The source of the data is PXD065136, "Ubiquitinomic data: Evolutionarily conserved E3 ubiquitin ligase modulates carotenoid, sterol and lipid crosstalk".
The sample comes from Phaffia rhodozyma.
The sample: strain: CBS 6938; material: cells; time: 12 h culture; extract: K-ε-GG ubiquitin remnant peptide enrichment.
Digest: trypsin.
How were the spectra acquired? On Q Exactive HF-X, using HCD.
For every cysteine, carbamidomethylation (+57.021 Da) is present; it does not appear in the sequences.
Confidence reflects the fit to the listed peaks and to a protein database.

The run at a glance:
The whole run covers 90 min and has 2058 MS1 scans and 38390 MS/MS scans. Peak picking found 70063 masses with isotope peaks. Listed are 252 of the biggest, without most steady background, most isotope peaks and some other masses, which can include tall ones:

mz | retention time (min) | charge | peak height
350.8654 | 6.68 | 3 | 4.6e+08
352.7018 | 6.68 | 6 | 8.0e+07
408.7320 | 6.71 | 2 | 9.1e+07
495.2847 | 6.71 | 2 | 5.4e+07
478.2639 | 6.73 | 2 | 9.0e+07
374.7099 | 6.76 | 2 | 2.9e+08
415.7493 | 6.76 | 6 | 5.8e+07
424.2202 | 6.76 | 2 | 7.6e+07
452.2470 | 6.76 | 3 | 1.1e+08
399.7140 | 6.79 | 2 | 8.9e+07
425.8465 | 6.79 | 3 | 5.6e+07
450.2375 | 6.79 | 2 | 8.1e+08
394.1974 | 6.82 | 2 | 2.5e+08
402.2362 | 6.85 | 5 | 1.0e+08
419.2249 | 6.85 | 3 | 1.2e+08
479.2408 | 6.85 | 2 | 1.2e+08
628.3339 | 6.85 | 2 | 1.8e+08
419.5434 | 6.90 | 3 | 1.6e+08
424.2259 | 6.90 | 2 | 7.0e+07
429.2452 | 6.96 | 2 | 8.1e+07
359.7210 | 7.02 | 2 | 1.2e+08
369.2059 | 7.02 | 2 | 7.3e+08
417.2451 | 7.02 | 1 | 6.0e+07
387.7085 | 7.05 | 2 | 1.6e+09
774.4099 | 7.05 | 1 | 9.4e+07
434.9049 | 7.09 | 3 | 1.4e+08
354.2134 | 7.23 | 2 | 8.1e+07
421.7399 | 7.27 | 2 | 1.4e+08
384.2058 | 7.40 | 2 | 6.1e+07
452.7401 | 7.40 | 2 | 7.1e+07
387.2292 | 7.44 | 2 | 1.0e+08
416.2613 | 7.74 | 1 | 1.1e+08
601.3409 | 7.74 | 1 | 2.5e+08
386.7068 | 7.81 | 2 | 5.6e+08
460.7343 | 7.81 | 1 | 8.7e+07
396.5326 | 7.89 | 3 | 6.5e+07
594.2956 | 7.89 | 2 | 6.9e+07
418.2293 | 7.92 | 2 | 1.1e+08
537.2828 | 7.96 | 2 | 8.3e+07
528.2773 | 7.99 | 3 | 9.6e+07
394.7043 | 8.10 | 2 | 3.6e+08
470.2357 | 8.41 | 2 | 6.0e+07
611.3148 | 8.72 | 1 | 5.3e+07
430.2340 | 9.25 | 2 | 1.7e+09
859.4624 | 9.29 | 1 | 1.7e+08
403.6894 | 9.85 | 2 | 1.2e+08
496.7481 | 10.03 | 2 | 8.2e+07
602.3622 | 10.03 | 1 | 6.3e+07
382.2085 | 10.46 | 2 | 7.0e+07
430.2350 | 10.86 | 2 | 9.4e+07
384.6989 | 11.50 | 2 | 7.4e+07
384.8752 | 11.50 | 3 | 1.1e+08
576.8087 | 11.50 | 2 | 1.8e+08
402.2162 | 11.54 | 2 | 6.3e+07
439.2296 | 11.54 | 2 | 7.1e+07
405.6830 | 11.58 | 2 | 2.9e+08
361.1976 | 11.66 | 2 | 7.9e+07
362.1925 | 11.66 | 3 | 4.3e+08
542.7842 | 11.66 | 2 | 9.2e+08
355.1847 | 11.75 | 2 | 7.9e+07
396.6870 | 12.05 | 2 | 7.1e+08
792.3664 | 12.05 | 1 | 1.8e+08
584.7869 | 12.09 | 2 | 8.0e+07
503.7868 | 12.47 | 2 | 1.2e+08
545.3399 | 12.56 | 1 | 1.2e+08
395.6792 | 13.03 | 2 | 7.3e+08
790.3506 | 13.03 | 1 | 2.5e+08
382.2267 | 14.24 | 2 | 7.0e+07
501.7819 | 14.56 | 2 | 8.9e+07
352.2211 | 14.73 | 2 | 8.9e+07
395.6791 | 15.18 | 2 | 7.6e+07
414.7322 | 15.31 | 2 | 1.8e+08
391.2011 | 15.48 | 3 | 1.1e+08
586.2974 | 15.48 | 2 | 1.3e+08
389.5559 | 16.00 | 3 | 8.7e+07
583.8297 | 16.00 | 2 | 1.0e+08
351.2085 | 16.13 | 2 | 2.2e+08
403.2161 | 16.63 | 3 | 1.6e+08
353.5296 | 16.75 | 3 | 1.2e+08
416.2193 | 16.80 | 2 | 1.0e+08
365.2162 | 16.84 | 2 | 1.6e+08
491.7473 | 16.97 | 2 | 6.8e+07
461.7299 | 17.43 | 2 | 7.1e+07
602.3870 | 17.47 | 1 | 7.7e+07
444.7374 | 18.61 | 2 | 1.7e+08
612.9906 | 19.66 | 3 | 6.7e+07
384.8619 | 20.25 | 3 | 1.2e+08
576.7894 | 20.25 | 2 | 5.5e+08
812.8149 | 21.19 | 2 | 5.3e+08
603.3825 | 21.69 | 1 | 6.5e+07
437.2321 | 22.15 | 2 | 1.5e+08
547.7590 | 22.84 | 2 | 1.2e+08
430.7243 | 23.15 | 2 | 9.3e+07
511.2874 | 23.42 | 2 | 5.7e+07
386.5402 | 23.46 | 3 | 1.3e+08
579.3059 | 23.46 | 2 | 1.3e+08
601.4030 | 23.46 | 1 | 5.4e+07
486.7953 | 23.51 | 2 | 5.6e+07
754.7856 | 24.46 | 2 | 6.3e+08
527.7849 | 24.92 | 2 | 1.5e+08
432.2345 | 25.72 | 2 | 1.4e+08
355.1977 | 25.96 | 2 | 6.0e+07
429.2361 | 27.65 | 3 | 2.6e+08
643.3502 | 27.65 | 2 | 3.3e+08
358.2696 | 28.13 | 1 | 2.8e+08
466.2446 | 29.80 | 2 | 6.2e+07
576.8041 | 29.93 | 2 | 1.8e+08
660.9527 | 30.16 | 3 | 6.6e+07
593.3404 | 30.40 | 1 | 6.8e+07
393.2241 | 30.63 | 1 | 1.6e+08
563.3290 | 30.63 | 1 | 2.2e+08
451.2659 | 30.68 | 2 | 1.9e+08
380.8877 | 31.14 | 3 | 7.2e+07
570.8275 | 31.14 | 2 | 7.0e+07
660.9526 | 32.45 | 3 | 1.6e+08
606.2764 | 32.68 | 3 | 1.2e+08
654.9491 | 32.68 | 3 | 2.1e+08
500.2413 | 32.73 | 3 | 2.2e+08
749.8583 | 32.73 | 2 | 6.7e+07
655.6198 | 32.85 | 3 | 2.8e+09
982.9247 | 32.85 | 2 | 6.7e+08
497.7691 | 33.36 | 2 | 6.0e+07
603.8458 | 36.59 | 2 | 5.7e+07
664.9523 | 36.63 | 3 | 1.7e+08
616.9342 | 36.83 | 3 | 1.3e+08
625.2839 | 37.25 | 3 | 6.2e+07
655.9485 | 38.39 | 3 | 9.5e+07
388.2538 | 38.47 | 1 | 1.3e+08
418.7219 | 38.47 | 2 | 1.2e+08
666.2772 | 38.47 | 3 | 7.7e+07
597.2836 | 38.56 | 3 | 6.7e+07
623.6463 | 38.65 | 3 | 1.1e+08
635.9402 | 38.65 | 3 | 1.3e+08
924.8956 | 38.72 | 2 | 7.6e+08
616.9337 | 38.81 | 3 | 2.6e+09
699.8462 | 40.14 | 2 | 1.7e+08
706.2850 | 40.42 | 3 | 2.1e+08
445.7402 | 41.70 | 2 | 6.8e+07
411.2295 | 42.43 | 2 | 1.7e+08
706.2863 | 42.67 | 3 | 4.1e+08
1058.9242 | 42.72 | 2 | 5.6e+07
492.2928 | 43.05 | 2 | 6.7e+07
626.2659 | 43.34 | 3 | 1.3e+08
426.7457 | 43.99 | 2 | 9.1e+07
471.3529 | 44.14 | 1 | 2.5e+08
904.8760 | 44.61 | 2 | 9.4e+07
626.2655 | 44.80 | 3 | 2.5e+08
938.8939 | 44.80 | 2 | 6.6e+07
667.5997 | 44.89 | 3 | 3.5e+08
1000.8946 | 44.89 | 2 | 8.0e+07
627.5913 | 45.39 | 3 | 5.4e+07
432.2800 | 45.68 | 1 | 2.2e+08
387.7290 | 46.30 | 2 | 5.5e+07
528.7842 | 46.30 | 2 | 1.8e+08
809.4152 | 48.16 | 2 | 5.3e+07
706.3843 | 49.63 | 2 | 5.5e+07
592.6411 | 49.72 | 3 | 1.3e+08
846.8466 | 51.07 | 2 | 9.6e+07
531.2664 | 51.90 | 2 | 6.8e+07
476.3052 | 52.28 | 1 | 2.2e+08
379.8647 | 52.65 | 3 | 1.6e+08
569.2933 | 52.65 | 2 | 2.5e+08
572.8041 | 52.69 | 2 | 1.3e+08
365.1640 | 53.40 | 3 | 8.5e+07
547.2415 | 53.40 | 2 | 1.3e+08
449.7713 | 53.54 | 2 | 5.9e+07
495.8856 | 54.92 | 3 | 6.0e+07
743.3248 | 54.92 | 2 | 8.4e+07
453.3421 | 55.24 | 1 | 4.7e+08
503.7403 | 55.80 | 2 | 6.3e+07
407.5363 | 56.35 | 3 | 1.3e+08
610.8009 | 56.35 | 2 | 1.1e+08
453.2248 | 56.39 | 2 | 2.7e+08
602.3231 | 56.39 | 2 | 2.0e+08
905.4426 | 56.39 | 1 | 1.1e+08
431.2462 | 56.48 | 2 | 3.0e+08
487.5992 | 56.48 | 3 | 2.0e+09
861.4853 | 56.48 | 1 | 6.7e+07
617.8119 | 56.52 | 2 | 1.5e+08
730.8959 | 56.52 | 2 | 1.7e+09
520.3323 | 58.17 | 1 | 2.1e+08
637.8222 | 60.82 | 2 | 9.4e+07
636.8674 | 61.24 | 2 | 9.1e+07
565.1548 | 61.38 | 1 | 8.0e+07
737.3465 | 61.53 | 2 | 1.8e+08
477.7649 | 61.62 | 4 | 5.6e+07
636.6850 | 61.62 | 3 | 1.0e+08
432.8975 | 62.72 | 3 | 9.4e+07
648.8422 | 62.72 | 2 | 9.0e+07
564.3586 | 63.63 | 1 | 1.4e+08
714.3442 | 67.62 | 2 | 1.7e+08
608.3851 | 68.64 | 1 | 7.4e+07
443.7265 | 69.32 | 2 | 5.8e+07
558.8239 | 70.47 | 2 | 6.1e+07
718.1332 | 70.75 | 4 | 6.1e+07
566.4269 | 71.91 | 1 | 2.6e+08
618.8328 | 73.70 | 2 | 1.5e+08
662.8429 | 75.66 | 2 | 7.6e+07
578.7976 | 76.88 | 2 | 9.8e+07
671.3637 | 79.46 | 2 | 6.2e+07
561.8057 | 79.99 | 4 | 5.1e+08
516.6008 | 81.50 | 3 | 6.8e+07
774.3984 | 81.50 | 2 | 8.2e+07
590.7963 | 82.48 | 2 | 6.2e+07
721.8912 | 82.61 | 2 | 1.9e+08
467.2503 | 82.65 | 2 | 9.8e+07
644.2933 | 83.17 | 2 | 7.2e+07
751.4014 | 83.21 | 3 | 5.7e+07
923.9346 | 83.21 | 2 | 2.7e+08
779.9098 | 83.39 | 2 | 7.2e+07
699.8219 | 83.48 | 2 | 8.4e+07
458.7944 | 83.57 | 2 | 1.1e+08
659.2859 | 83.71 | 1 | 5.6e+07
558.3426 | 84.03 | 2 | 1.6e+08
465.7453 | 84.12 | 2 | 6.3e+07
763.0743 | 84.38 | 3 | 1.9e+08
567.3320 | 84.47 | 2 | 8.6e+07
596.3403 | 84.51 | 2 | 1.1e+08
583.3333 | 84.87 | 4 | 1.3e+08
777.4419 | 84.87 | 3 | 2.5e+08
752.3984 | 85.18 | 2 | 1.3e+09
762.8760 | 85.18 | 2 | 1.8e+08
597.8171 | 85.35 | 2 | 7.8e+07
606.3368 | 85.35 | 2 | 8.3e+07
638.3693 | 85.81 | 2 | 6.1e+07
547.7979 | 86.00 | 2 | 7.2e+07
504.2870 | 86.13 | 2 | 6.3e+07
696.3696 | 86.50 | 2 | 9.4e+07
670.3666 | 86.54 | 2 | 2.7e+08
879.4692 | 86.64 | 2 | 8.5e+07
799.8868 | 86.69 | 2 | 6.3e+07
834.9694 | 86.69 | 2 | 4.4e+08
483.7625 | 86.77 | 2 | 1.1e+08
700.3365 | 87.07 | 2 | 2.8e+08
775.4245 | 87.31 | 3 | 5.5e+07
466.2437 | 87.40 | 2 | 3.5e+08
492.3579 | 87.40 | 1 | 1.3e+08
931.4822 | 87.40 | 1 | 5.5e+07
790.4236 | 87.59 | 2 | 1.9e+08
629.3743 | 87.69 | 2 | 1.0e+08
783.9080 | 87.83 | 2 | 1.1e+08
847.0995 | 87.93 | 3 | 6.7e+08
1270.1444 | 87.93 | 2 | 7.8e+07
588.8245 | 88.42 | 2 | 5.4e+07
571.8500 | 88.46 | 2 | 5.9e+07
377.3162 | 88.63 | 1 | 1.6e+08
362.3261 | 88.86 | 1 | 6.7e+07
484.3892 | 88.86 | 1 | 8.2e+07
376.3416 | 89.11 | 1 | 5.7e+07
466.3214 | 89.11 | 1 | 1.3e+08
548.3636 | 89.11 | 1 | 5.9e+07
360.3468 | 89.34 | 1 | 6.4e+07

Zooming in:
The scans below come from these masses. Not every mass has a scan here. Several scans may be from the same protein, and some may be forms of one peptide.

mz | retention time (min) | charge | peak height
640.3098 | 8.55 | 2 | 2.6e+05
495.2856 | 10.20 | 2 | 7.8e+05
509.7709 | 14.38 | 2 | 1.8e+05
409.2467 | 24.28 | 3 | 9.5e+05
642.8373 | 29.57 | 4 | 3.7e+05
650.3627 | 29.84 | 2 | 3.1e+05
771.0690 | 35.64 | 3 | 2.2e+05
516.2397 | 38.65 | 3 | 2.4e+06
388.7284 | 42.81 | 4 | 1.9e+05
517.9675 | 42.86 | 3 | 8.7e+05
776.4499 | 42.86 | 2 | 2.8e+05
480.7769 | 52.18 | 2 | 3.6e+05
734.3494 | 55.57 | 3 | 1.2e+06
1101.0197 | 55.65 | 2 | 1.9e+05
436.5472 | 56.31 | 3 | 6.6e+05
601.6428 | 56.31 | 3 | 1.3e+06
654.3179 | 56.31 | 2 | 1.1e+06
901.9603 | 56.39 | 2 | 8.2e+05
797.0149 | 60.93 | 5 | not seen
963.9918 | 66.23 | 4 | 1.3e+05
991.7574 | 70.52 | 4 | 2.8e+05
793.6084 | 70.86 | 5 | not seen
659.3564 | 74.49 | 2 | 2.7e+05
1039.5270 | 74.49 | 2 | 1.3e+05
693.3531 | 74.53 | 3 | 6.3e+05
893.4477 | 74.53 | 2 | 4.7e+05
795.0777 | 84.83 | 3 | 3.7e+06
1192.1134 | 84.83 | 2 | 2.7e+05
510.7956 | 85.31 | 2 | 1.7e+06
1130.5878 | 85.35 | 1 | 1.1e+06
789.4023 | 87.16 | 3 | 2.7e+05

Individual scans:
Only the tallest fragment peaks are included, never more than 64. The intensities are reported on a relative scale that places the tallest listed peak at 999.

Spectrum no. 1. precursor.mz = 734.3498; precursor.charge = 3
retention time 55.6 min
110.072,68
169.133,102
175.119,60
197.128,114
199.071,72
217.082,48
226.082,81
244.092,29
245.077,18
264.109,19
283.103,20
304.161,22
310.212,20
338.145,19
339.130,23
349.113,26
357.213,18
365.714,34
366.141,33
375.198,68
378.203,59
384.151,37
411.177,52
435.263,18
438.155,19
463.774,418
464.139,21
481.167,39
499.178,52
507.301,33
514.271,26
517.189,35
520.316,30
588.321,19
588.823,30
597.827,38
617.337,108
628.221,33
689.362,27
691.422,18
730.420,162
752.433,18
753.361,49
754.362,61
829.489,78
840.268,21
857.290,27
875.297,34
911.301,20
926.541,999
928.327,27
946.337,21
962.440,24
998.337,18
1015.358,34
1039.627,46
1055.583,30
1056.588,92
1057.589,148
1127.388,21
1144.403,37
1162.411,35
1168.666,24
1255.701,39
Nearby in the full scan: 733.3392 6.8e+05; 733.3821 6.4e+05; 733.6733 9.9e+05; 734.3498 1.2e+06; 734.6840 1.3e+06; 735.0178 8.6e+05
Candidates, best first:
- ENGTDENDASEIPVIK[GG]AER: 99%
Protein: Multidrug resistance-associated abc transporter (A0A0F7SL25, Phaffia rhodozyma)
What each peak is: 175.119 -> y1+ | 304.161 -> y2+ | 375.198 -> y3+ | 617.337 -> y4+ | 730.420 -> y5+ | 365.714 -> y5++ | 829.489 -> y6+ | 926.541 -> y7+ | 463.774 -> y7++ | 1039.627 -> y8+ | 520.316 -> y8++ | 1168.666 -> y9+ | 1255.701 -> y10+ | 244.092 -> b2+ | 517.189 -> b5+ | 875.297 -> b8+ | 946.337 -> b9+ | 1162.411 -> b11+ | 226.082 -> b2-H2O+ | 283.103 -> b3-H2O+ | 384.151 -> b4-H2O+ | 499.178 -> b5-H2O+ | 628.221 -> b6-H2O+ | 857.290 -> b8-H2O+ | 928.327 -> b9-H2O+ | 1015.358 -> b10-H2O+ | 1144.403 -> b11-H2O+ | 169.133 -> int(PV-CO) | 197.128 -> int(PV) | 199.071 -> int(TD-H2O) | 217.082 -> int(TD) | 245.077 -> int(DE) | 310.212 -> int(IPV) | 752.433 -> int(PVIK[GG]AE)

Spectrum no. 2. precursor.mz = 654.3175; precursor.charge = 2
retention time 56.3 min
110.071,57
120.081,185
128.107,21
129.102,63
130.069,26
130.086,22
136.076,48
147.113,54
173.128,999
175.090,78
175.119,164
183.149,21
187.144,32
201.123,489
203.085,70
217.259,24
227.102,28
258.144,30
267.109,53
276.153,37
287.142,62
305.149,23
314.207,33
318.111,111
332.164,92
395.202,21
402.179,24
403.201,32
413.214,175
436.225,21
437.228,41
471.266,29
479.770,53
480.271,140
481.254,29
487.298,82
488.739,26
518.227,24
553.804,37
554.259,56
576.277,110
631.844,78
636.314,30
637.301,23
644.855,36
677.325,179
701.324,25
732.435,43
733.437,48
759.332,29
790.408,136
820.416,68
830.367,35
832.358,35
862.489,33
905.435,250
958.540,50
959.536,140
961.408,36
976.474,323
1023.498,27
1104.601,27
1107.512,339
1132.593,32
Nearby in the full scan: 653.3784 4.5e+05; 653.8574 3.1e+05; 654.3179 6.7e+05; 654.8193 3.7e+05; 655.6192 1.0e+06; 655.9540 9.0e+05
Candidates, best first:
- SIMADITYHEK: 99%
Protein: Altered inheritance of mitochondria protein 41 (AIM41, A0A0F7SRJ7, Phaffia rhodozyma)
What each peak is: 147.113 -> y1+ | 276.153 -> y2+ | 413.214 -> y3+ | 576.277 -> y4+ | 677.325 -> y5+ | 790.408 -> y6+ | 905.435 -> y7+ | 976.474 -> y8+ | 488.739 -> y8++ | 1107.512 -> y9+ | 554.259 -> y9++ | 201.123 -> b2+ | 332.164 -> b3+ | 403.201 -> b4+ | 518.227 -> b5+ | 129.102 -> y1-H2O+ | 130.086 -> y1-NH3+ | 258.144 -> y2-H2O+ | 395.202 -> y3-H2O+ | 173.128 -> a2+ | 175.090 -> int(MA-CO) | 203.085 -> int(MA) | 267.109 -> int(HE) | 318.111 -> int(MAD) | 402.179 -> int(TYH) | 110.071 -> Imm-H | 136.076 -> Imm-Y

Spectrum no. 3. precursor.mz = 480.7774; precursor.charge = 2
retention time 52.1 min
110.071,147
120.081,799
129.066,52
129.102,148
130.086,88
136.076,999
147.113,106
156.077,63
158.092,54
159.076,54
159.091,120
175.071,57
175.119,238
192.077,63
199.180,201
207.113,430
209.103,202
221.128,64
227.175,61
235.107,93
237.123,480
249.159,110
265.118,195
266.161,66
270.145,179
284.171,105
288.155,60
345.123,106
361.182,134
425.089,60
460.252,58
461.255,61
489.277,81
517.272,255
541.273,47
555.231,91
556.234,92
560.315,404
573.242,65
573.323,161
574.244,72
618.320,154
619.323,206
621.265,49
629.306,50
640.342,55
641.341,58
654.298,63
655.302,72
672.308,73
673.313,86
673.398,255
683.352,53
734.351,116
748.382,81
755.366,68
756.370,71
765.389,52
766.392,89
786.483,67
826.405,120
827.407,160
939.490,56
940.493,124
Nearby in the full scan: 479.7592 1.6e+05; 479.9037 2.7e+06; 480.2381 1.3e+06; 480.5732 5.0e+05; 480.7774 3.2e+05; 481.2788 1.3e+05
Candidates, best first:
- SSLIANISR: 99%
Protein: Multidrug resistance-associated abc transporter (A0A0F7SL25, Phaffia rhodozyma)
What each peak is: 175.119 -> y1+ | 489.277 -> y4+ | 560.315 -> y5+ | 673.398 -> y6+ | 786.483 -> y7+ | 175.071 -> b2+ | 288.155 -> b3+ | 158.092 -> y1-NH3+ | 270.145 -> b3-H2O+
Apparently also in the isolation window: AHGGYSVFTGVGER/3 at m/z 479.57, with 209.103 -> b2+ | 361.182 -> y3+ | 460.252 -> y4+ | 517.272 -> y5+ | 573.242 -> b6+ | 618.320 -> y6+ | 672.308 -> b7+ | 765.389 -> y7+

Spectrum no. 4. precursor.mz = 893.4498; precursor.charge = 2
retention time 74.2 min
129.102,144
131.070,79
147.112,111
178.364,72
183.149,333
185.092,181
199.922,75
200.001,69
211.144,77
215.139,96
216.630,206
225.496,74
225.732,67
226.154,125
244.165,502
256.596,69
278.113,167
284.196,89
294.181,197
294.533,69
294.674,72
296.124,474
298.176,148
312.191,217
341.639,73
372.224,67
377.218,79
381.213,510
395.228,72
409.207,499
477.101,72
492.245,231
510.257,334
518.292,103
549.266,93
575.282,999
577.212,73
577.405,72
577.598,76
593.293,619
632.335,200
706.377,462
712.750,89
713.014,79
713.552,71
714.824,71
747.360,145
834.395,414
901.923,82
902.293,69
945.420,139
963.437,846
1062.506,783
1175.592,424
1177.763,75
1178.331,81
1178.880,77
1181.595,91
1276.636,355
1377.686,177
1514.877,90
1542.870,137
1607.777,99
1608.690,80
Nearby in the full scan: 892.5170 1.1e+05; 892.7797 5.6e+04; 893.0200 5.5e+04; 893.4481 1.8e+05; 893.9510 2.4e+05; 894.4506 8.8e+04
Candidates, best first:
- [Gln->pyro-Glu]-QSPITTLVESDNK[GG]EK: 99%
Protein: Multidrug resistance-associated abc transporter (A0A0F7SL25, Phaffia rhodozyma)
What each peak is: 147.112 -> y1+ | 518.292 -> y3+ | 632.335 -> y4+ | 747.360 -> y5+ | 834.395 -> y6+ | 963.437 -> y7+ | 1062.506 -> y8+ | 1175.592 -> y9+ | 1276.636 -> y10+ | 1377.686 -> y11+ | 296.124 -> b3+ | 409.207 -> b4+ | 510.257 -> b5+ | 129.102 -> y1-H2O+ | 945.420 -> y7-H2O+ | 278.113 -> b3-H2O+ | 492.245 -> b5-H2O+ | 593.293 -> b6-H2O+ | 706.377 -> b7-H2O+ | 381.213 -> a4+ | 183.149 -> int(PI-CO) | 185.092 -> int(SP) | 211.144 -> int(PI) | 215.139 -> int(IT) | 294.181 -> int(PIT-H2O) | 298.176 -> int(SPI) | 312.191 -> int(PIT)

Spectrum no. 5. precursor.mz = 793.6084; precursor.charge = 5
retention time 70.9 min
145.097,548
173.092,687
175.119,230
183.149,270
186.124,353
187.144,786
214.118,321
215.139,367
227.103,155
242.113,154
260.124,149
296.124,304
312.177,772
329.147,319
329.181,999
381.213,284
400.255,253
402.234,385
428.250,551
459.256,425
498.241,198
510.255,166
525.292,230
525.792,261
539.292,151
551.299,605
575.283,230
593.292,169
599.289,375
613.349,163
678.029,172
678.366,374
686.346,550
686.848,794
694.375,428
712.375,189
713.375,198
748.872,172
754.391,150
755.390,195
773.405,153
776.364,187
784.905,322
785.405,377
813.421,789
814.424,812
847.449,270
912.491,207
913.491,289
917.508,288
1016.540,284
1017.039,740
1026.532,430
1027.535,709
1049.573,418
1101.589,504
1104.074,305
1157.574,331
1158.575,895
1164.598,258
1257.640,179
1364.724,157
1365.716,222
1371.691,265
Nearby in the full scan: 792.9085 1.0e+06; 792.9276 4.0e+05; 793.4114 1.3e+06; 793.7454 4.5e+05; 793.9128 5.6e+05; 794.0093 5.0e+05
Candidates, best first:
- [Gln->pyro-Glu]-QSPITTLVESDNK[GG]EKNADKPSTPATLPSPATASTNKK: 25%
- [Gln->pyro-Glu]-QSPITTLVESDNKEK[GG]NADKPSTPATLPSPATASTNKK: 20%
- [Gln->pyro-Glu]-QSPITTLVESDNKEKNADK[GG]PSTPATLPSPATASTNKK: 15%
- something unlisted: 40%
Localization is not certain.
Protein: Multidrug resistance-associated abc transporter (A0A0F7SL25, Phaffia rhodozyma), if the peptide is right
What each peak is (best match): 917.508 -> y9+ | 459.256 -> y9++ | 1101.589 -> y11+ | 551.299 -> y11++ | 296.124 -> b3+ | 510.255 -> b5+ | 593.292 -> b6-H2O+
Apparently also in the isolation window: TASSPEITGAVSIDPTAQIHPSAK/3 at m/z 793.41, with 173.092 -> b2+ | 260.124 -> b3+ | 402.234 -> y4+ | 539.292 -> y5+ | 1049.573 -> y10+ | 1164.598 -> y11+ | 1364.724 -> y13+

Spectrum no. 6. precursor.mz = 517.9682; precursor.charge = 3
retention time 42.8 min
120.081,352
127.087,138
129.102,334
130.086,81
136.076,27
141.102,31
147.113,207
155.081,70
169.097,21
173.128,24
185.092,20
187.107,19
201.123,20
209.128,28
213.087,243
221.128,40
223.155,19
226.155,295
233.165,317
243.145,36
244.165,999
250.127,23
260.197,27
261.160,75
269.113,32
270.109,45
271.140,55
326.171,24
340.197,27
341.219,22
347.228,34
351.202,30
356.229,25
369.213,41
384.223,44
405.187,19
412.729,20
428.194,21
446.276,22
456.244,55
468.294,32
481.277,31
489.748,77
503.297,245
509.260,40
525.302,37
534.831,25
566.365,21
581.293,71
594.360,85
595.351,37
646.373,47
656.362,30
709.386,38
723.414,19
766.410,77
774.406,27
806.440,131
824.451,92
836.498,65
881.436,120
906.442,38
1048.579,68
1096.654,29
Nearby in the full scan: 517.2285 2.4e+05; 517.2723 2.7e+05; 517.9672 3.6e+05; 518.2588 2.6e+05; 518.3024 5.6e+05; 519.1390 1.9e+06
Candidates, best first:
- FLK[GG]PKPASLPDPK: 98%
Protein: Multidrug resistance-associated abc transporter (A0A0F7SL25, Phaffia rhodozyma)
What each peak is: 147.113 -> y1+ | 244.165 -> y2+ | 456.244 -> y4+ | 656.362 -> y6+ | 824.451 -> y8+ | 412.729 -> y8++ | 525.302 -> y10++ | 646.373 -> y11++ | 261.160 -> b2+ | 503.297 -> b3+ | 1096.654 -> b9+ | 129.102 -> y1-H2O+ | 130.086 -> y1-NH3+ | 226.155 -> y2-H2O+ | 709.386 -> y7-H2O+ | 806.440 -> y8-H2O+ | 233.165 -> a2+ | 141.102 -> int(PA-CO) | 169.097 -> int(PA) | 173.128 -> int(SL-CO) | 185.092 -> int(PD-CO) | 201.123 -> int(SL) | 213.087 -> int(PD) | 326.171 -> int(LPD) | 340.197 -> int(K[GG]P) | 356.229 -> int(LK[GG]) | 369.213 -> int(PASL) | 384.223 -> int(KPAS) | 468.294 -> int(K[GG]PK) | 481.277 -> int(PKPAS) | 581.293 -> int(PASLPD) | 594.360 -> int(PKPASL) | 120.081 -> Imm-F
Apparently also in the isolation window: GPDGNTFSLK/2 at m/z 518.26, with 155.081 -> b2+ | 260.197 -> y2+ | 270.109 -> b3+ | 347.228 -> y3+ | 766.410 -> y7+ | 881.436 -> y8+

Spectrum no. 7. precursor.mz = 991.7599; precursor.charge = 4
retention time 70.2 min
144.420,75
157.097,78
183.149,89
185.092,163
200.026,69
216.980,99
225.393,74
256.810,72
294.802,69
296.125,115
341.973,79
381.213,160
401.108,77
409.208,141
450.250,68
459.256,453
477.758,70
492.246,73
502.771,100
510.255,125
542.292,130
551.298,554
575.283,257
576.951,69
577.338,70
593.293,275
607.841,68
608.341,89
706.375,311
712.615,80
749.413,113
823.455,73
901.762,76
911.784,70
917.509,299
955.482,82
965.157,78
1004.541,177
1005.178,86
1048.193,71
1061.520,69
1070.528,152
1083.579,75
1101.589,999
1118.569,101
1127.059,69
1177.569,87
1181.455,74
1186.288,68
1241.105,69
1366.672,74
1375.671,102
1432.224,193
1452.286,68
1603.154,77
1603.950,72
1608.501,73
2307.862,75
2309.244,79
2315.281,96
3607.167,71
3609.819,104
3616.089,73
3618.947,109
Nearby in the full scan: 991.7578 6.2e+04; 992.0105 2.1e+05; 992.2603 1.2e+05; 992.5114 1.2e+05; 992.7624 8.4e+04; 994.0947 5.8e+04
Candidates, best first:
- [Gln->pyro-Glu]-QSPITTLVESDNK[GG]EKNADKPSTPATLPSPATASTNKK: 30%
- [Gln->pyro-Glu]-QSPITTLVESDNKEK[GG]NADKPSTPATLPSPATASTNKK: 30%
- [Gln->pyro-Glu]-QSPITTLVESDNKEKNADK[GG]PSTPATLPSPATASTNKK: 25%
Localization is not certain.
Protein: Multidrug resistance-associated abc transporter (A0A0F7SL25, Phaffia rhodozyma)
What each peak is (best match): 749.413 -> y7+ | 917.509 -> y9+ | 459.256 -> y9++ | 1004.541 -> y10+ | 502.771 -> y10++ | 1101.589 -> y11+ | 551.298 -> y11++ | 607.841 -> y12++ | 1118.569 -> y31+++ | 296.125 -> b3+ | 409.208 -> b4+ | 510.255 -> b5+ | 823.455 -> b8+ | 1241.105 -> b22++ | 1375.671 -> b25++ | 1432.224 -> b26++ | 450.250 -> y9-H2O++ | 1083.579 -> y11-H2O+ | 542.292 -> y11-H2O++ | 492.246 -> b5-H2O+ | 593.293 -> b6-H2O+ | 706.375 -> b7-H2O+ | 1366.672 -> b25-H2O++ | 381.213 -> a4+ | 157.097 -> int(SP-CO) | 185.092 -> int(SP) | 608.341 -> y12++ M+1

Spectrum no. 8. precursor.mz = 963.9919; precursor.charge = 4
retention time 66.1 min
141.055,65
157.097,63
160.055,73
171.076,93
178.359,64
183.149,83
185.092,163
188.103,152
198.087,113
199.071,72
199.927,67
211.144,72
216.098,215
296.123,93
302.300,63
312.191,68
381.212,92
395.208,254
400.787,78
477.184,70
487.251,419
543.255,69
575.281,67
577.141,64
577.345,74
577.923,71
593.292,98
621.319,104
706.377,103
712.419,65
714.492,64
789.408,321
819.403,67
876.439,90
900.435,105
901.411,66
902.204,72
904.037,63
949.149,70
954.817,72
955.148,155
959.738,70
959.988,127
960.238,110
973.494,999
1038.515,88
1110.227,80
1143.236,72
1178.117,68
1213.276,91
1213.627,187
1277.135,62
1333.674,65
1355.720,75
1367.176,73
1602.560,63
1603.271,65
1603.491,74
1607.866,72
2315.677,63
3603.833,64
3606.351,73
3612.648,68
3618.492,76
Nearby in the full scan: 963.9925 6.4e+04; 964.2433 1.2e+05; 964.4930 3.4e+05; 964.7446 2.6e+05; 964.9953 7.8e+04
Candidates, best first:
- QSPITTLVESDNK[GG]EKNADKPSTPATLPSPATASTNK: 20%
- QSPITTLVESDNKEK[GG]NADKPSTPATLPSPATASTNK: 20%
- QSPITTLVESDNKEKNADK[GG]PSTPATLPSPATASTNK: 20%
- something unlisted: 40%
Localization is not certain.
Protein: Multidrug resistance-associated abc transporter (A0A0F7SL25, Phaffia rhodozyma), if the peptide is right
What each peak is (best match): 621.319 -> y6+ | 789.408 -> y8+ | 395.208 -> y8++ | 876.439 -> y9+ | 973.494 -> y10+ | 487.251 -> y10++ | 1355.720 -> y14+ | 1143.236 -> y32+++ | 1213.276 -> y34+++ | 216.098 -> b2+ | 1333.674 -> b24++ | 198.087 -> b2-H2O+ | 199.071 -> b2-NH3+ | 296.123 -> b3-NH3+ | 188.103 -> a2+ | 959.738 -> precursor-NH3++++ | 157.097 -> int(SP-CO) | 183.149 -> int(PI-CO) | 185.092 -> int(SP) | 211.144 -> int(PI) | 312.191 -> int(PIT) | 959.988 -> precursor-NH3++++ M+1 | 960.238 -> precursor-NH3++++ M+2

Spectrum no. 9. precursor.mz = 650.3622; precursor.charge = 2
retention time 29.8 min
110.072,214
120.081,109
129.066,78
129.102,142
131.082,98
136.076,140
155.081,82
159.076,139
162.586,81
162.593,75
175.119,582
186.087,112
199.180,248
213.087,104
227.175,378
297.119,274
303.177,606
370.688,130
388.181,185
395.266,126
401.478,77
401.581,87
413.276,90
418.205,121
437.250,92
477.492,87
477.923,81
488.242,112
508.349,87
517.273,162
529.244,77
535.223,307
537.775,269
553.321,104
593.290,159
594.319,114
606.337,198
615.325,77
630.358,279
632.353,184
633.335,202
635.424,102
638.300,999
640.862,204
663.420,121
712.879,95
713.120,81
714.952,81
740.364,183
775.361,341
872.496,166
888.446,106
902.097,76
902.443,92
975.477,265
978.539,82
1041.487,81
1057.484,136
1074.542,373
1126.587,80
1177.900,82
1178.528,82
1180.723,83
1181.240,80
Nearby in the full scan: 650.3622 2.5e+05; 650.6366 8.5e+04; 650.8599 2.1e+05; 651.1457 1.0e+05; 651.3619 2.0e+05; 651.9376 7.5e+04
Candidates, best first:
- QGQLK[GG]IVDQR via the M+1 peak: 99%
Protein: Multidrug resistance-associated abc transporter (A0A0F7SL25, Phaffia rhodozyma)
What each peak is: 175.119 -> y1+ | 303.177 -> y2+ | 418.205 -> y3+ | 517.273 -> y4+ | 630.358 -> y5+ | 872.496 -> y6+ | 186.087 -> b2+ | 297.119 -> b3-NH3+ | 978.539 -> b8-H2O+ | 640.862 -> precursor-H2O++

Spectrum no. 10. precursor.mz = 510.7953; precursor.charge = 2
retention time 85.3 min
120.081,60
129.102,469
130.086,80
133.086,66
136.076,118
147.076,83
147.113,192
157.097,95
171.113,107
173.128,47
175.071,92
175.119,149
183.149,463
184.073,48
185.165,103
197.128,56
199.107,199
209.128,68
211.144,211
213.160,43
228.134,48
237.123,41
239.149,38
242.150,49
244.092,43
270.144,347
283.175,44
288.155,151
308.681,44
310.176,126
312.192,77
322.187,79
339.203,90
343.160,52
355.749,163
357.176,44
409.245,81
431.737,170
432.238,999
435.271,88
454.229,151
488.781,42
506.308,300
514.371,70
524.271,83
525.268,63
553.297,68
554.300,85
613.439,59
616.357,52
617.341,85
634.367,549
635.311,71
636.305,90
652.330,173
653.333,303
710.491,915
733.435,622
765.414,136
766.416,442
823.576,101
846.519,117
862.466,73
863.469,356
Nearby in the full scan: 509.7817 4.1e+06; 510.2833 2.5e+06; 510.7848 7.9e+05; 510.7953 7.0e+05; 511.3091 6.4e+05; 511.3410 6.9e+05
Candidates, best first:
- SSIVQALFR: 99%
Protein: Multidrug resistance-associated abc transporter (A0A0F7SL25, Phaffia rhodozyma)
What each peak is: 175.119 -> y1+ | 322.187 -> y2+ | 435.271 -> y3+ | 506.308 -> y4+ | 634.367 -> y5+ | 733.435 -> y6+ | 846.519 -> y7+ | 175.071 -> b2+ | 288.155 -> b3+ | 617.341 -> y5-NH3+ | 270.144 -> b3-H2O+ | 147.076 -> a2+ | 120.081 -> Imm-F
Apparently also in the isolation window: TPIPVILLR/2 at m/z 511.34, with 199.107 -> b2+ | 312.192 -> b3+ | 409.245 -> b4+ | 514.371 -> y4+ | 613.439 -> y5+ | 710.491 -> y6+ | 823.576 -> y7+

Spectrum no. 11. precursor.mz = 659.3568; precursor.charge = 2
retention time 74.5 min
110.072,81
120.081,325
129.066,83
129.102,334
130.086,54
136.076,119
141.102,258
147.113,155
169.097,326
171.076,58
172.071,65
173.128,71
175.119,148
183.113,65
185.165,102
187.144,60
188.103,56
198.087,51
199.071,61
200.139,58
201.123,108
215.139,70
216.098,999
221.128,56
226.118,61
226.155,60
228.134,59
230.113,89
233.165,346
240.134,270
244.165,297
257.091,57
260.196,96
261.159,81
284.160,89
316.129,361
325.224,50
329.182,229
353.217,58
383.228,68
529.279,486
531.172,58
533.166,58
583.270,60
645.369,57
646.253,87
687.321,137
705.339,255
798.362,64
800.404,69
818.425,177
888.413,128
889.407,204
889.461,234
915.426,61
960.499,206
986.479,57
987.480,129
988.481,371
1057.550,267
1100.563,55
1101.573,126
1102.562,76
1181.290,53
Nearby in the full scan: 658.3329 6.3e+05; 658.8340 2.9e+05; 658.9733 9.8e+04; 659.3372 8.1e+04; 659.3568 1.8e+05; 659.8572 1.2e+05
Candidates, best first:
- FLPAALSNDEIK: 99%
Protein: Altered inheritance of mitochondria protein 41 (AIM41, A0A0F7SRJ7, Phaffia rhodozyma)
What each peak is: 147.113 -> y1+ | 260.196 -> y2+ | 705.339 -> y6+ | 818.425 -> y7+ | 889.461 -> y8+ | 960.499 -> y9+ | 1057.550 -> y10+ | 529.279 -> y10++ | 261.159 -> b2+ | 129.102 -> y1-H2O+ | 130.086 -> y1-NH3+ | 233.165 -> a2+ | 240.134 -> int(PAA) | 353.217 -> int(LPAA) | 120.081 -> Imm-F

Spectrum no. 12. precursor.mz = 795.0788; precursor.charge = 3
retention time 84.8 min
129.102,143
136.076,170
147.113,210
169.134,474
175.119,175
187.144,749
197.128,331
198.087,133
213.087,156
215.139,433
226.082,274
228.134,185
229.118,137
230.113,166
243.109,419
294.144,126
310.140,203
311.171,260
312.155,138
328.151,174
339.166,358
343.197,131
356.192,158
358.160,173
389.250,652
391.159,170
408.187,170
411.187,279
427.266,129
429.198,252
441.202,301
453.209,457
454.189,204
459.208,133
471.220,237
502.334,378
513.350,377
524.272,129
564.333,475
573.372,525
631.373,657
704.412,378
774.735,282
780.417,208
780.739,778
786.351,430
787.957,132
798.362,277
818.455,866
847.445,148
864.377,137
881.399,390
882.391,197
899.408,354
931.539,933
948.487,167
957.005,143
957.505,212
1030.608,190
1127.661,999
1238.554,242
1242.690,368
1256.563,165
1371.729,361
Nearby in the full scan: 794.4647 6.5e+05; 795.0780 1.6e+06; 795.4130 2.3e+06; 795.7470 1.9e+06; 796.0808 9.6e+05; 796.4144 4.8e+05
Candidates, best first:
- QNLDPTETIEDPVLNMALK[GG]K: 99%
Protein: Multidrug resistance-associated abc transporter (A0A0F7SL25, Phaffia rhodozyma)
What each peak is: 147.113 -> y1+ | 389.250 -> y2+ | 502.334 -> y3+ | 573.372 -> y4+ | 704.412 -> y5+ | 818.455 -> y6+ | 931.539 -> y7+ | 1030.608 -> y8+ | 1127.661 -> y9+ | 564.333 -> y9++ | 1242.690 -> y10+ | 1371.729 -> y11+ | 957.005 -> y16++ | 243.109 -> b2+ | 356.192 -> b3+ | 471.220 -> b4+ | 798.362 -> b7+ | 899.408 -> b8+ | 1256.563 -> b11+ | 129.102 -> y1-H2O+ | 948.487 -> y16-NH3++ | 226.082 -> b2-NH3+ | 339.166 -> b3-NH3+ | 453.209 -> b4-H2O+ | 454.189 -> b4-NH3+ | 881.399 -> b8-H2O+ | 882.391 -> b8-NH3+ | 1238.554 -> b11-H2O+ | 169.134 -> int(PV-CO) | 187.144 -> int(TI-CO) | 197.128 -> int(PV) | 213.087 -> int(DP) | 215.139 -> int(TI) | 228.134 -> int(NL) | 229.118 -> int(LD) | 310.140 -> int(PTE-H2O) | 312.155 -> int(DPV) | 328.151 -> int(PTE) | 358.160 -> int(IED) | 427.266 -> int(ALK[GG]) | 429.198 -> int(PTET) | 459.208 -> int(TIED) | 957.505 -> y16++ M+1

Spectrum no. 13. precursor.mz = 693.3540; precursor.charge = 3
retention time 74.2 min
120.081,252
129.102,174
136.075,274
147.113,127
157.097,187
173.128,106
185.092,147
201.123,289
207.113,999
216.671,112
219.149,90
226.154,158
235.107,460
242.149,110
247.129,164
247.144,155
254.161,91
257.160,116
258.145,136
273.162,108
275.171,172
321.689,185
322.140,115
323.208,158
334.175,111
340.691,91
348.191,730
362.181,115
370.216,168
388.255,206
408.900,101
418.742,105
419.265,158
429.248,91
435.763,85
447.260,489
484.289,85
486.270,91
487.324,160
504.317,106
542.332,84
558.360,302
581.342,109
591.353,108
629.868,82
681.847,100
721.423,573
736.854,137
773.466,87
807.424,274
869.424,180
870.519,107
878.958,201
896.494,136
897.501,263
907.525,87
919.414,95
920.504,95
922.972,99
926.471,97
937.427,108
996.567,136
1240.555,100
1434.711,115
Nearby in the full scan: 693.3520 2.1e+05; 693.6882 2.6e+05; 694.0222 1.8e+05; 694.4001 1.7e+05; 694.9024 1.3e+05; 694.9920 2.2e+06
Candidates, best first:
- SFSPPKPADDESVYAVIQK: 99%
Protein: Altered inheritance of mitochondria protein 41 (AIM41, A0A0F7SRJ7, Phaffia rhodozyma)
What each peak is: 147.113 -> y1+ | 275.171 -> y2+ | 388.255 -> y3+ | 487.324 -> y4+ | 558.360 -> y5+ | 721.423 -> y6+ | 907.525 -> y8+ | 1434.711 -> y13+ | 878.958 -> y16++ | 235.107 -> b2+ | 322.140 -> b3+ | 129.102 -> y1-H2O+ | 257.160 -> y2-H2O+ | 258.145 -> y2-NH3+ | 1240.555 -> b12-H2O+ | 207.113 -> a2+ | 323.208 -> int(PPK) | 334.175 -> int(VYA) | 447.260 -> int(YAVI) | 120.081 -> Imm-F | 136.075 -> Imm-Y

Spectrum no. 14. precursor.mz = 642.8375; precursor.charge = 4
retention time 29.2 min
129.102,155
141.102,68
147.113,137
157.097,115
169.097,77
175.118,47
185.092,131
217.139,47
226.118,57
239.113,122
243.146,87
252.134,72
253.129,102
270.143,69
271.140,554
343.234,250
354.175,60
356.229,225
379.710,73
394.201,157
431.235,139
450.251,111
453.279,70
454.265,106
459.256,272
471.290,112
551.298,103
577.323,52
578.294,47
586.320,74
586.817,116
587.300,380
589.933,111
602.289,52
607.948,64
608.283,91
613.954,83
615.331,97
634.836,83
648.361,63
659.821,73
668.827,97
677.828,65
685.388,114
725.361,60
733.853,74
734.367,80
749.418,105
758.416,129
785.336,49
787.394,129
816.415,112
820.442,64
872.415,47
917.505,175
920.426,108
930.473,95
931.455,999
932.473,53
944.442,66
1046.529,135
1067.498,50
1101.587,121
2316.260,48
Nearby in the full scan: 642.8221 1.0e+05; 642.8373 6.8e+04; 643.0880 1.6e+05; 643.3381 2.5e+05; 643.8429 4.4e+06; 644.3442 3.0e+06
Candidates, best first:
- EK[GG]NADKPSTPATLPSPATASTNKK: 75%
- EKNADK[GG]PSTPATLPSPATASTNKK: 15%
Localization is not certain.
Protein: Multidrug resistance-associated abc transporter (A0A0F7SL25, Phaffia rhodozyma)
What each peak is (best match): 147.113 -> y1+ | 577.323 -> y5+ | 648.361 -> y6+ | 749.418 -> y7+ | 820.442 -> y8+ | 917.505 -> y9+ | 459.256 -> y9++ | 1101.587 -> y11+ | 551.298 -> y11++ | 677.828 -> b12++ | 734.367 -> b13++ | 129.102 -> y1-H2O+ | 450.251 -> y9-H2O++ | 354.175 -> b2-H2O+ | 1067.498 -> b9-H2O+ | 668.827 -> b12-H2O++ | 725.361 -> b13-H2O++ | 252.134 -> int(TPA-H2O) | 270.143 -> int(TPA)

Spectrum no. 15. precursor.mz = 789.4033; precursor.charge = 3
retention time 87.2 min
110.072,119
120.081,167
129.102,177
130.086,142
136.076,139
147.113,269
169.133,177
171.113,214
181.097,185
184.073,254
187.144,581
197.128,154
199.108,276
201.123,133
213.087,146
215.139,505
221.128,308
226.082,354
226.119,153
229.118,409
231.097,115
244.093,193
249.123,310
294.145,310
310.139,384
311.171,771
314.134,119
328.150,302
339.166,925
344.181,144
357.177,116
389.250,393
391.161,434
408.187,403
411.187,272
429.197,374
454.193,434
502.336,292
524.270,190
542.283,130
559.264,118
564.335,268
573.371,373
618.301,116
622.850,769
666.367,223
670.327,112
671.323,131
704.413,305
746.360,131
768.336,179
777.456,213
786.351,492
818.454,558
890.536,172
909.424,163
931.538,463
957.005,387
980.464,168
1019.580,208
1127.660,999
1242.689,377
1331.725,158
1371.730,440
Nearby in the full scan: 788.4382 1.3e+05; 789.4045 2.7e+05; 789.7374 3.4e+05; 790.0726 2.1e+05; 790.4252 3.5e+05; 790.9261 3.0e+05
Compared with scan 12, this peptide measures about 17.03 Da lighter. Shared peaks include scan 12's y5+, y6+, y7+, y9+, y9++, y10+, y11+ and y16++. Moved by the same mass: that scan's b2+ to 226.082, b3+ to 339.166, b4+ to 454.193.
Candidates, best first:
- [Gln->pyro-Glu]-QNLDPTETIEDPVLNMALK[GG]K: 99%
Protein: Multidrug resistance-associated abc transporter (A0A0F7SL25, Phaffia rhodozyma)
What each peak is: 147.113 -> y1+ | 389.250 -> y2+ | 502.336 -> y3+ | 573.371 -> y4+ | 704.413 -> y5+ | 818.454 -> y6+ | 931.538 -> y7+ | 1127.660 -> y9+ | 564.335 -> y9++ | 1242.689 -> y10+ | 1371.730 -> y11+ | 957.005 -> y16++ | 226.082 -> b2+ | 339.166 -> b3+ | 454.193 -> b4+ | 129.102 -> y1-H2O+ | 130.086 -> y1-NH3+ | 311.171 -> a3+ | 169.133 -> int(PV-CO) | 171.113 -> int(PT-CO) | 181.097 -> int(PT-H2O) | 187.144 -> int(TI-CO) | 197.128 -> int(PV) | 199.108 -> int(PT) | 201.123 -> int(LD-CO) | 213.087 -> int(DP) | 215.139 -> int(TI) | 229.118 -> int(LD) | 231.097 -> int(TE) | 310.139 -> int(PTE-H2O) | 314.134 -> int(DPT) | 328.150 -> int(PTE) | 344.181 -> int(ETI) | 429.197 -> int(PTET) | 542.283 -> int(PTETI) | 671.323 -> int(PTETIE)

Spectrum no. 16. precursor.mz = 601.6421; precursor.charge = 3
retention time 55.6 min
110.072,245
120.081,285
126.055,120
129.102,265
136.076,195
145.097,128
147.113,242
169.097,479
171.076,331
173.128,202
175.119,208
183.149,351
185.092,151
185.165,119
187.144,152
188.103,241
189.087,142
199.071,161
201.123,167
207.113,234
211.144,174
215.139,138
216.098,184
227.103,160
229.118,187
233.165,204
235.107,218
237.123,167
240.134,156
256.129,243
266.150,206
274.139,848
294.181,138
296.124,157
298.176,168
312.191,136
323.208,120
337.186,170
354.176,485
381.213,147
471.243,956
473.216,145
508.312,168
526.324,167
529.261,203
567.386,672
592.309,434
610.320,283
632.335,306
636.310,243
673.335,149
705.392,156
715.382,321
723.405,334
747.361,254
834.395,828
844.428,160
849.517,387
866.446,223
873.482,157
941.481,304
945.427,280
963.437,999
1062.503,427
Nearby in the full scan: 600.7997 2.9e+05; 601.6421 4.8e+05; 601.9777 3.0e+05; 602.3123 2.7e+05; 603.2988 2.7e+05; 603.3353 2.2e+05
Against scan 4, the neutral mass is about 17.02 Da heavier. The peaks in common include scan 4's y1+, y4+, y5+, y6+, y7+ and y8+.
Candidates, best first:
- QSPITTLVESDNK[GG]EK: 98%
Protein: Multidrug resistance-associated abc transporter (A0A0F7SL25, Phaffia rhodozyma)
What each peak is: 147.113 -> y1+ | 632.335 -> y4+ | 747.361 -> y5+ | 834.395 -> y6+ | 963.437 -> y7+ | 1062.503 -> y8+ | 216.098 -> b2+ | 129.102 -> y1-H2O+ | 945.427 -> y7-H2O+ | 473.216 -> y7-H2O++ | 199.071 -> b2-NH3+ | 296.124 -> b3-NH3+ | 610.320 -> b6-H2O+ | 723.405 -> b7-H2O+ | 188.103 -> a2+ | 294.181 -> int(PIT-H2O) | 298.176 -> int(SPI) | 312.191 -> int(PIT) | 526.324 -> int(PITTL)

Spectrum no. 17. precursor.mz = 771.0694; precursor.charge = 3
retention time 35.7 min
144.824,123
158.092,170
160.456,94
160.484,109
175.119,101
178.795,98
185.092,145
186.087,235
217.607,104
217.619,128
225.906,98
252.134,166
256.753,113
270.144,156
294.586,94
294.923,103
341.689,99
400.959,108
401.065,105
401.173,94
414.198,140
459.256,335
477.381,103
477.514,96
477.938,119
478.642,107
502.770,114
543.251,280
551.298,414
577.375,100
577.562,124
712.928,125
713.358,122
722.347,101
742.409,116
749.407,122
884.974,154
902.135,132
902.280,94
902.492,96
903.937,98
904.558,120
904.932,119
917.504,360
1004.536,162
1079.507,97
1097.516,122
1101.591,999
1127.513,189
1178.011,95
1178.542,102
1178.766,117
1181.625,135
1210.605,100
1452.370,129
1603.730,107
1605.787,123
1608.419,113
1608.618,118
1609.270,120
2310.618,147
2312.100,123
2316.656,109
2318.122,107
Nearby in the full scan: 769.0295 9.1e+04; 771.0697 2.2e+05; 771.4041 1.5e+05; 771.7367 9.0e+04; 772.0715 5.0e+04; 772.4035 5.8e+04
Candidates, best first:
- NADK[GG]PSTPATLPSPATASTNKK: 90%
Protein: Multidrug resistance-associated abc transporter (A0A0F7SL25, Phaffia rhodozyma)
What each peak is: 749.407 -> y7+ | 917.504 -> y9+ | 459.256 -> y9++ | 1004.536 -> y10+ | 502.770 -> y10++ | 1101.591 -> y11+ | 551.298 -> y11++ | 742.409 -> y15++ | 884.974 -> y18++ | 186.087 -> b2+ | 543.251 -> b4+ | 1097.516 -> b10+ | 1210.605 -> b11+ | 1079.507 -> b10-H2O+ | 158.092 -> a2+ | 252.134 -> int(TPA-H2O) | 270.144 -> int(TPA)

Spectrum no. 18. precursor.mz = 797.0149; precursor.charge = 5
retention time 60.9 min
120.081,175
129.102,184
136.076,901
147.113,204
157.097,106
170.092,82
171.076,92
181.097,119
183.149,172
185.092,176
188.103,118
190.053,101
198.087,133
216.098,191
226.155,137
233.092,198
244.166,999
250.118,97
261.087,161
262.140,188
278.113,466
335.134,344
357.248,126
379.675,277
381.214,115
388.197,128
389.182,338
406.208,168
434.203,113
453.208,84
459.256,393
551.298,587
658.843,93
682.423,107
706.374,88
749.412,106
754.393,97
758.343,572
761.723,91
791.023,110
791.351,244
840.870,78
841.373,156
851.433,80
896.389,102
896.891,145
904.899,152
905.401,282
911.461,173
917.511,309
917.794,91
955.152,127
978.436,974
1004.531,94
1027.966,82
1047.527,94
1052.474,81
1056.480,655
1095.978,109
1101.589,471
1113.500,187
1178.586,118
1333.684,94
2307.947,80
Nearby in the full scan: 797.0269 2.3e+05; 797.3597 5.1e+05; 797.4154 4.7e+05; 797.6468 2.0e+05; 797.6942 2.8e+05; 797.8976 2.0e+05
Candidates, best first:
- QSPITTLVESDNK[GG]EKNADKPSTPATLPSPATASTNKK: 20%
- QSPITTLVESDNKEK[GG]NADKPSTPATLPSPATASTNKK: 20%
- QSPITTLVESDNKEKNADK[GG]PSTPATLPSPATASTNKK: 15%
- something unlisted: 45%
Localization is not certain.
Protein: Multidrug resistance-associated abc transporter (A0A0F7SL25, Phaffia rhodozyma), if the peptide is right
What each peak is (best match): 147.113 -> y1+ | 749.412 -> y7+ | 917.511 -> y9+ | 459.256 -> y9++ | 1004.531 -> y10+ | 1101.589 -> y11+ | 551.298 -> y11++ | 216.098 -> b2+ | 129.102 -> y1-H2O+ | 198.087 -> b2-H2O+ | 188.103 -> a2+

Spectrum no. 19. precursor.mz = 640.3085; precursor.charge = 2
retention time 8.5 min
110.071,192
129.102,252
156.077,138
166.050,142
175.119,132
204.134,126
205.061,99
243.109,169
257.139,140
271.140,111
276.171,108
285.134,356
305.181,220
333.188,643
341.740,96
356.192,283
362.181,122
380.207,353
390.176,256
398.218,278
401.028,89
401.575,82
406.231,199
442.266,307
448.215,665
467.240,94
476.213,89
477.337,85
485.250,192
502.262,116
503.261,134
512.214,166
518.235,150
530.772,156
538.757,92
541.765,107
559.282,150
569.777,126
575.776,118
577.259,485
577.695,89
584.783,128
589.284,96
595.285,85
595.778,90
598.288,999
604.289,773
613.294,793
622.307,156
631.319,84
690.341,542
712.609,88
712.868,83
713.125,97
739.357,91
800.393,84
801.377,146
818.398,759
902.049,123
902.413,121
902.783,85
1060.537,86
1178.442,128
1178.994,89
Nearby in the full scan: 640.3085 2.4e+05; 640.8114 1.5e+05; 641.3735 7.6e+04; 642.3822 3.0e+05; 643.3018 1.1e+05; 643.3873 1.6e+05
Candidates, best first: unassigned

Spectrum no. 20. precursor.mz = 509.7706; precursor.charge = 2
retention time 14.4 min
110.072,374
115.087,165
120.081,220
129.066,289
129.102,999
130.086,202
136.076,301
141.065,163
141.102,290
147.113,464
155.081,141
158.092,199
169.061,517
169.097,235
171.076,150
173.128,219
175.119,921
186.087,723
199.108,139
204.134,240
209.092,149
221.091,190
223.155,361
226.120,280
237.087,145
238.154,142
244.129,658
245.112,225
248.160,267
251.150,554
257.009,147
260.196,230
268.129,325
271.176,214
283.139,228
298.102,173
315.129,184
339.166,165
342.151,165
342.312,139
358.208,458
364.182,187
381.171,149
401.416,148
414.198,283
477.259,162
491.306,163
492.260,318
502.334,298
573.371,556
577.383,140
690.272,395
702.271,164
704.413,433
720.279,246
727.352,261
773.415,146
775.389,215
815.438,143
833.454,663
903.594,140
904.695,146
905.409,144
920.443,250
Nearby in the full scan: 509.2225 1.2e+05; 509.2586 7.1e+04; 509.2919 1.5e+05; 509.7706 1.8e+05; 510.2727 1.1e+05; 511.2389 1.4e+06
Candidates, best first:
- GQEMAK[GG]LK: 99%
Protein: Multidrug resistance-associated abc transporter (A0A0F7SL25, Phaffia rhodozyma)
What each peak is: 147.113 -> y1+ | 260.196 -> y2+ | 502.334 -> y3+ | 573.371 -> y4+ | 704.413 -> y5+ | 833.454 -> y6+ | 186.087 -> b2+ | 315.129 -> b3+ | 129.102 -> y1-H2O+ | 130.086 -> y1-NH3+ | 815.438 -> y6-H2O+ | 169.061 -> b2-NH3+ | 298.102 -> b3-NH3+ | 158.092 -> a2+

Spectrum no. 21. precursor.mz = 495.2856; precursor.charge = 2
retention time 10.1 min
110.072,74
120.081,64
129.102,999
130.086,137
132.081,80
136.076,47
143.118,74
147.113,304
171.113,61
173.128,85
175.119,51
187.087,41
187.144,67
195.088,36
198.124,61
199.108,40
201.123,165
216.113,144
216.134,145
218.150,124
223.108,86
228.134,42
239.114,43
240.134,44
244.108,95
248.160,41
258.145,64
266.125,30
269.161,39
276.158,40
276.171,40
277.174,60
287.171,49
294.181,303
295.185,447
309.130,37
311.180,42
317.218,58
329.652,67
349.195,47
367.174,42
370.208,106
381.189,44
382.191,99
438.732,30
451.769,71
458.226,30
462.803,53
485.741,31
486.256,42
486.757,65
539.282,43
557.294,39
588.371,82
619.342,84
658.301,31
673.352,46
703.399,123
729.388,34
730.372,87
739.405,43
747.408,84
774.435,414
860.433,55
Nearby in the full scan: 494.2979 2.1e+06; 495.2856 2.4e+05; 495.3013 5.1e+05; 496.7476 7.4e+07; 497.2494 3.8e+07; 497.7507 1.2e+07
Candidates, best first:
- SKADGTLVAK: 99%
Protein: Altered inheritance of mitochondria protein 41 (AIM41, A0A0F7SRJ7, Phaffia rhodozyma)
What each peak is: 147.113 -> y1+ | 218.150 -> y2+ | 317.218 -> y3+ | 588.371 -> y6+ | 703.399 -> y7+ | 774.435 -> y8+ | 451.769 -> y9++ | 216.134 -> b2+ | 287.171 -> b3+ | 673.352 -> b7+ | 129.102 -> y1-H2O+ | 130.086 -> y1-NH3+ | 201.123 -> y2-NH3+ | 198.124 -> b2-H2O+ | 199.108 -> b2-NH3+ | 269.161 -> b3-H2O+

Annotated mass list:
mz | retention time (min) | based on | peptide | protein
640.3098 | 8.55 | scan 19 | no label | -
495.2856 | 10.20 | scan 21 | SKADGTLVAK | AIM41
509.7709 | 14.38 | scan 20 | GQEMAK[GG]LK | Multidrug resistance-associated abc transporter (A0A0F7SL25)
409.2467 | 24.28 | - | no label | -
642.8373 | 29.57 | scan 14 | EK[GG]NADKPSTPATLPSPATASTNKK (site uncertain) | Multidrug resistance-associated abc transporter (A0A0F7SL25)
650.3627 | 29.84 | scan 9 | QGQLK[GG]IVDQR via the M+1 peak | Multidrug resistance-associated abc transporter (A0A0F7SL25)
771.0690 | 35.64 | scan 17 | NADK[GG]PSTPATLPSPATASTNKK | Multidrug resistance-associated abc transporter (A0A0F7SL25)
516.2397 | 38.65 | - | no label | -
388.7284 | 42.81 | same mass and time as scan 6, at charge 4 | FLK[GG]PKPASLPDPK | Multidrug resistance-associated abc transporter (A0A0F7SL25)
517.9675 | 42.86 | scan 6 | FLK[GG]PKPASLPDPK | Multidrug resistance-associated abc transporter (A0A0F7SL25)
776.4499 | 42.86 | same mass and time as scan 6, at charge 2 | FLK[GG]PKPASLPDPK | Multidrug resistance-associated abc transporter (A0A0F7SL25)
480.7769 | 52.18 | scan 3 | SSLIANISR | Multidrug resistance-associated abc transporter (A0A0F7SL25)
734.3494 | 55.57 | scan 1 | ENGTDENDASEIPVIK[GG]AER | Multidrug resistance-associated abc transporter (A0A0F7SL25)
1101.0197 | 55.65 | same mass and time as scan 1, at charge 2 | ENGTDENDASEIPVIK[GG]AER | Multidrug resistance-associated abc transporter (A0A0F7SL25)
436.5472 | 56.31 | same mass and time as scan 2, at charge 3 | SIMADITYHEK | AIM41
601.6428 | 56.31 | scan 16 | QSPITTLVESDNK[GG]EK | Multidrug resistance-associated abc transporter (A0A0F7SL25)
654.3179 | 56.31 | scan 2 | SIMADITYHEK | AIM41
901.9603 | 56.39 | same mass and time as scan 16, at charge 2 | QSPITTLVESDNK[GG]EK | Multidrug resistance-associated abc transporter (A0A0F7SL25)
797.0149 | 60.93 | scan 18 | QSPITTLVESDNK[GG]EKNADKPSTPATLPSPATASTNKK (only a guess) | Multidrug resistance-associated abc transporter (A0A0F7SL25), if the peptide is right
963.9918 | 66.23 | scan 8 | QSPITTLVESDNK[GG]EKNADKPSTPATLPSPATASTNK (only a guess) | Multidrug resistance-associated abc transporter (A0A0F7SL25), if the peptide is right
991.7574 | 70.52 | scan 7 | [Gln->pyro-Glu]-QSPITTLVESDNK[GG]EKNADKPSTPATLPSPATASTNKK (site uncertain) | Multidrug resistance-associated abc transporter (A0A0F7SL25)
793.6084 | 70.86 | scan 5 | [Gln->pyro-Glu]-QSPITTLVESDNK[GG]EKNADKPSTPATLPSPATASTNKK (only a guess) | Multidrug resistance-associated abc transporter (A0A0F7SL25), if the peptide is right
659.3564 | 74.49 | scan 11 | FLPAALSNDEIK | AIM41
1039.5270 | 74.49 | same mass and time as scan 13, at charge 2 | SFSPPKPADDESVYAVIQK | AIM41
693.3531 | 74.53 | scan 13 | SFSPPKPADDESVYAVIQK | AIM41
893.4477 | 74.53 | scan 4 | [Gln->pyro-Glu]-QSPITTLVESDNK[GG]EK | Multidrug resistance-associated abc transporter (A0A0F7SL25)
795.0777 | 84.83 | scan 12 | QNLDPTETIEDPVLNMALK[GG]K | Multidrug resistance-associated abc transporter (A0A0F7SL25)
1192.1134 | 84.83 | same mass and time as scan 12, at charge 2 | QNLDPTETIEDPVLNMALK[GG]K | Multidrug resistance-associated abc transporter (A0A0F7SL25)
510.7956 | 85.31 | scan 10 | SSIVQALFR | Multidrug resistance-associated abc transporter (A0A0F7SL25)
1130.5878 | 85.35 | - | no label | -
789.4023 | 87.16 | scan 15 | [Gln->pyro-Glu]-QNLDPTETIEDPVLNMALK[GG]K | Multidrug resistance-associated abc transporter (A0A0F7SL25)

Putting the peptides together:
- Scans 1, 3, 4, 6, 7, 9, 10, 12, 14, 15, 16, 17 and 20: 11 peptides of Multidrug resistance-associated abc transporter (A0A0F7SL25, Phaffia rhodozyma). These scans cover residues 647-659, 742-778, 907-915, 1002-1011, 1043-1050, 1434-1452, 1850-1858 and 1902-1921 of its 2074 residues. Scans 5, 8 and 18 may belong here too.
- Scans 2, 11, 13 and 21: 4 peptides of Altered inheritance of mitochondria protein 41 (AIM41, A0A0F7SRJ7, Phaffia rhodozyma). These scans cover residues 53-82, 116-127 and 161-170 of its 179 residues.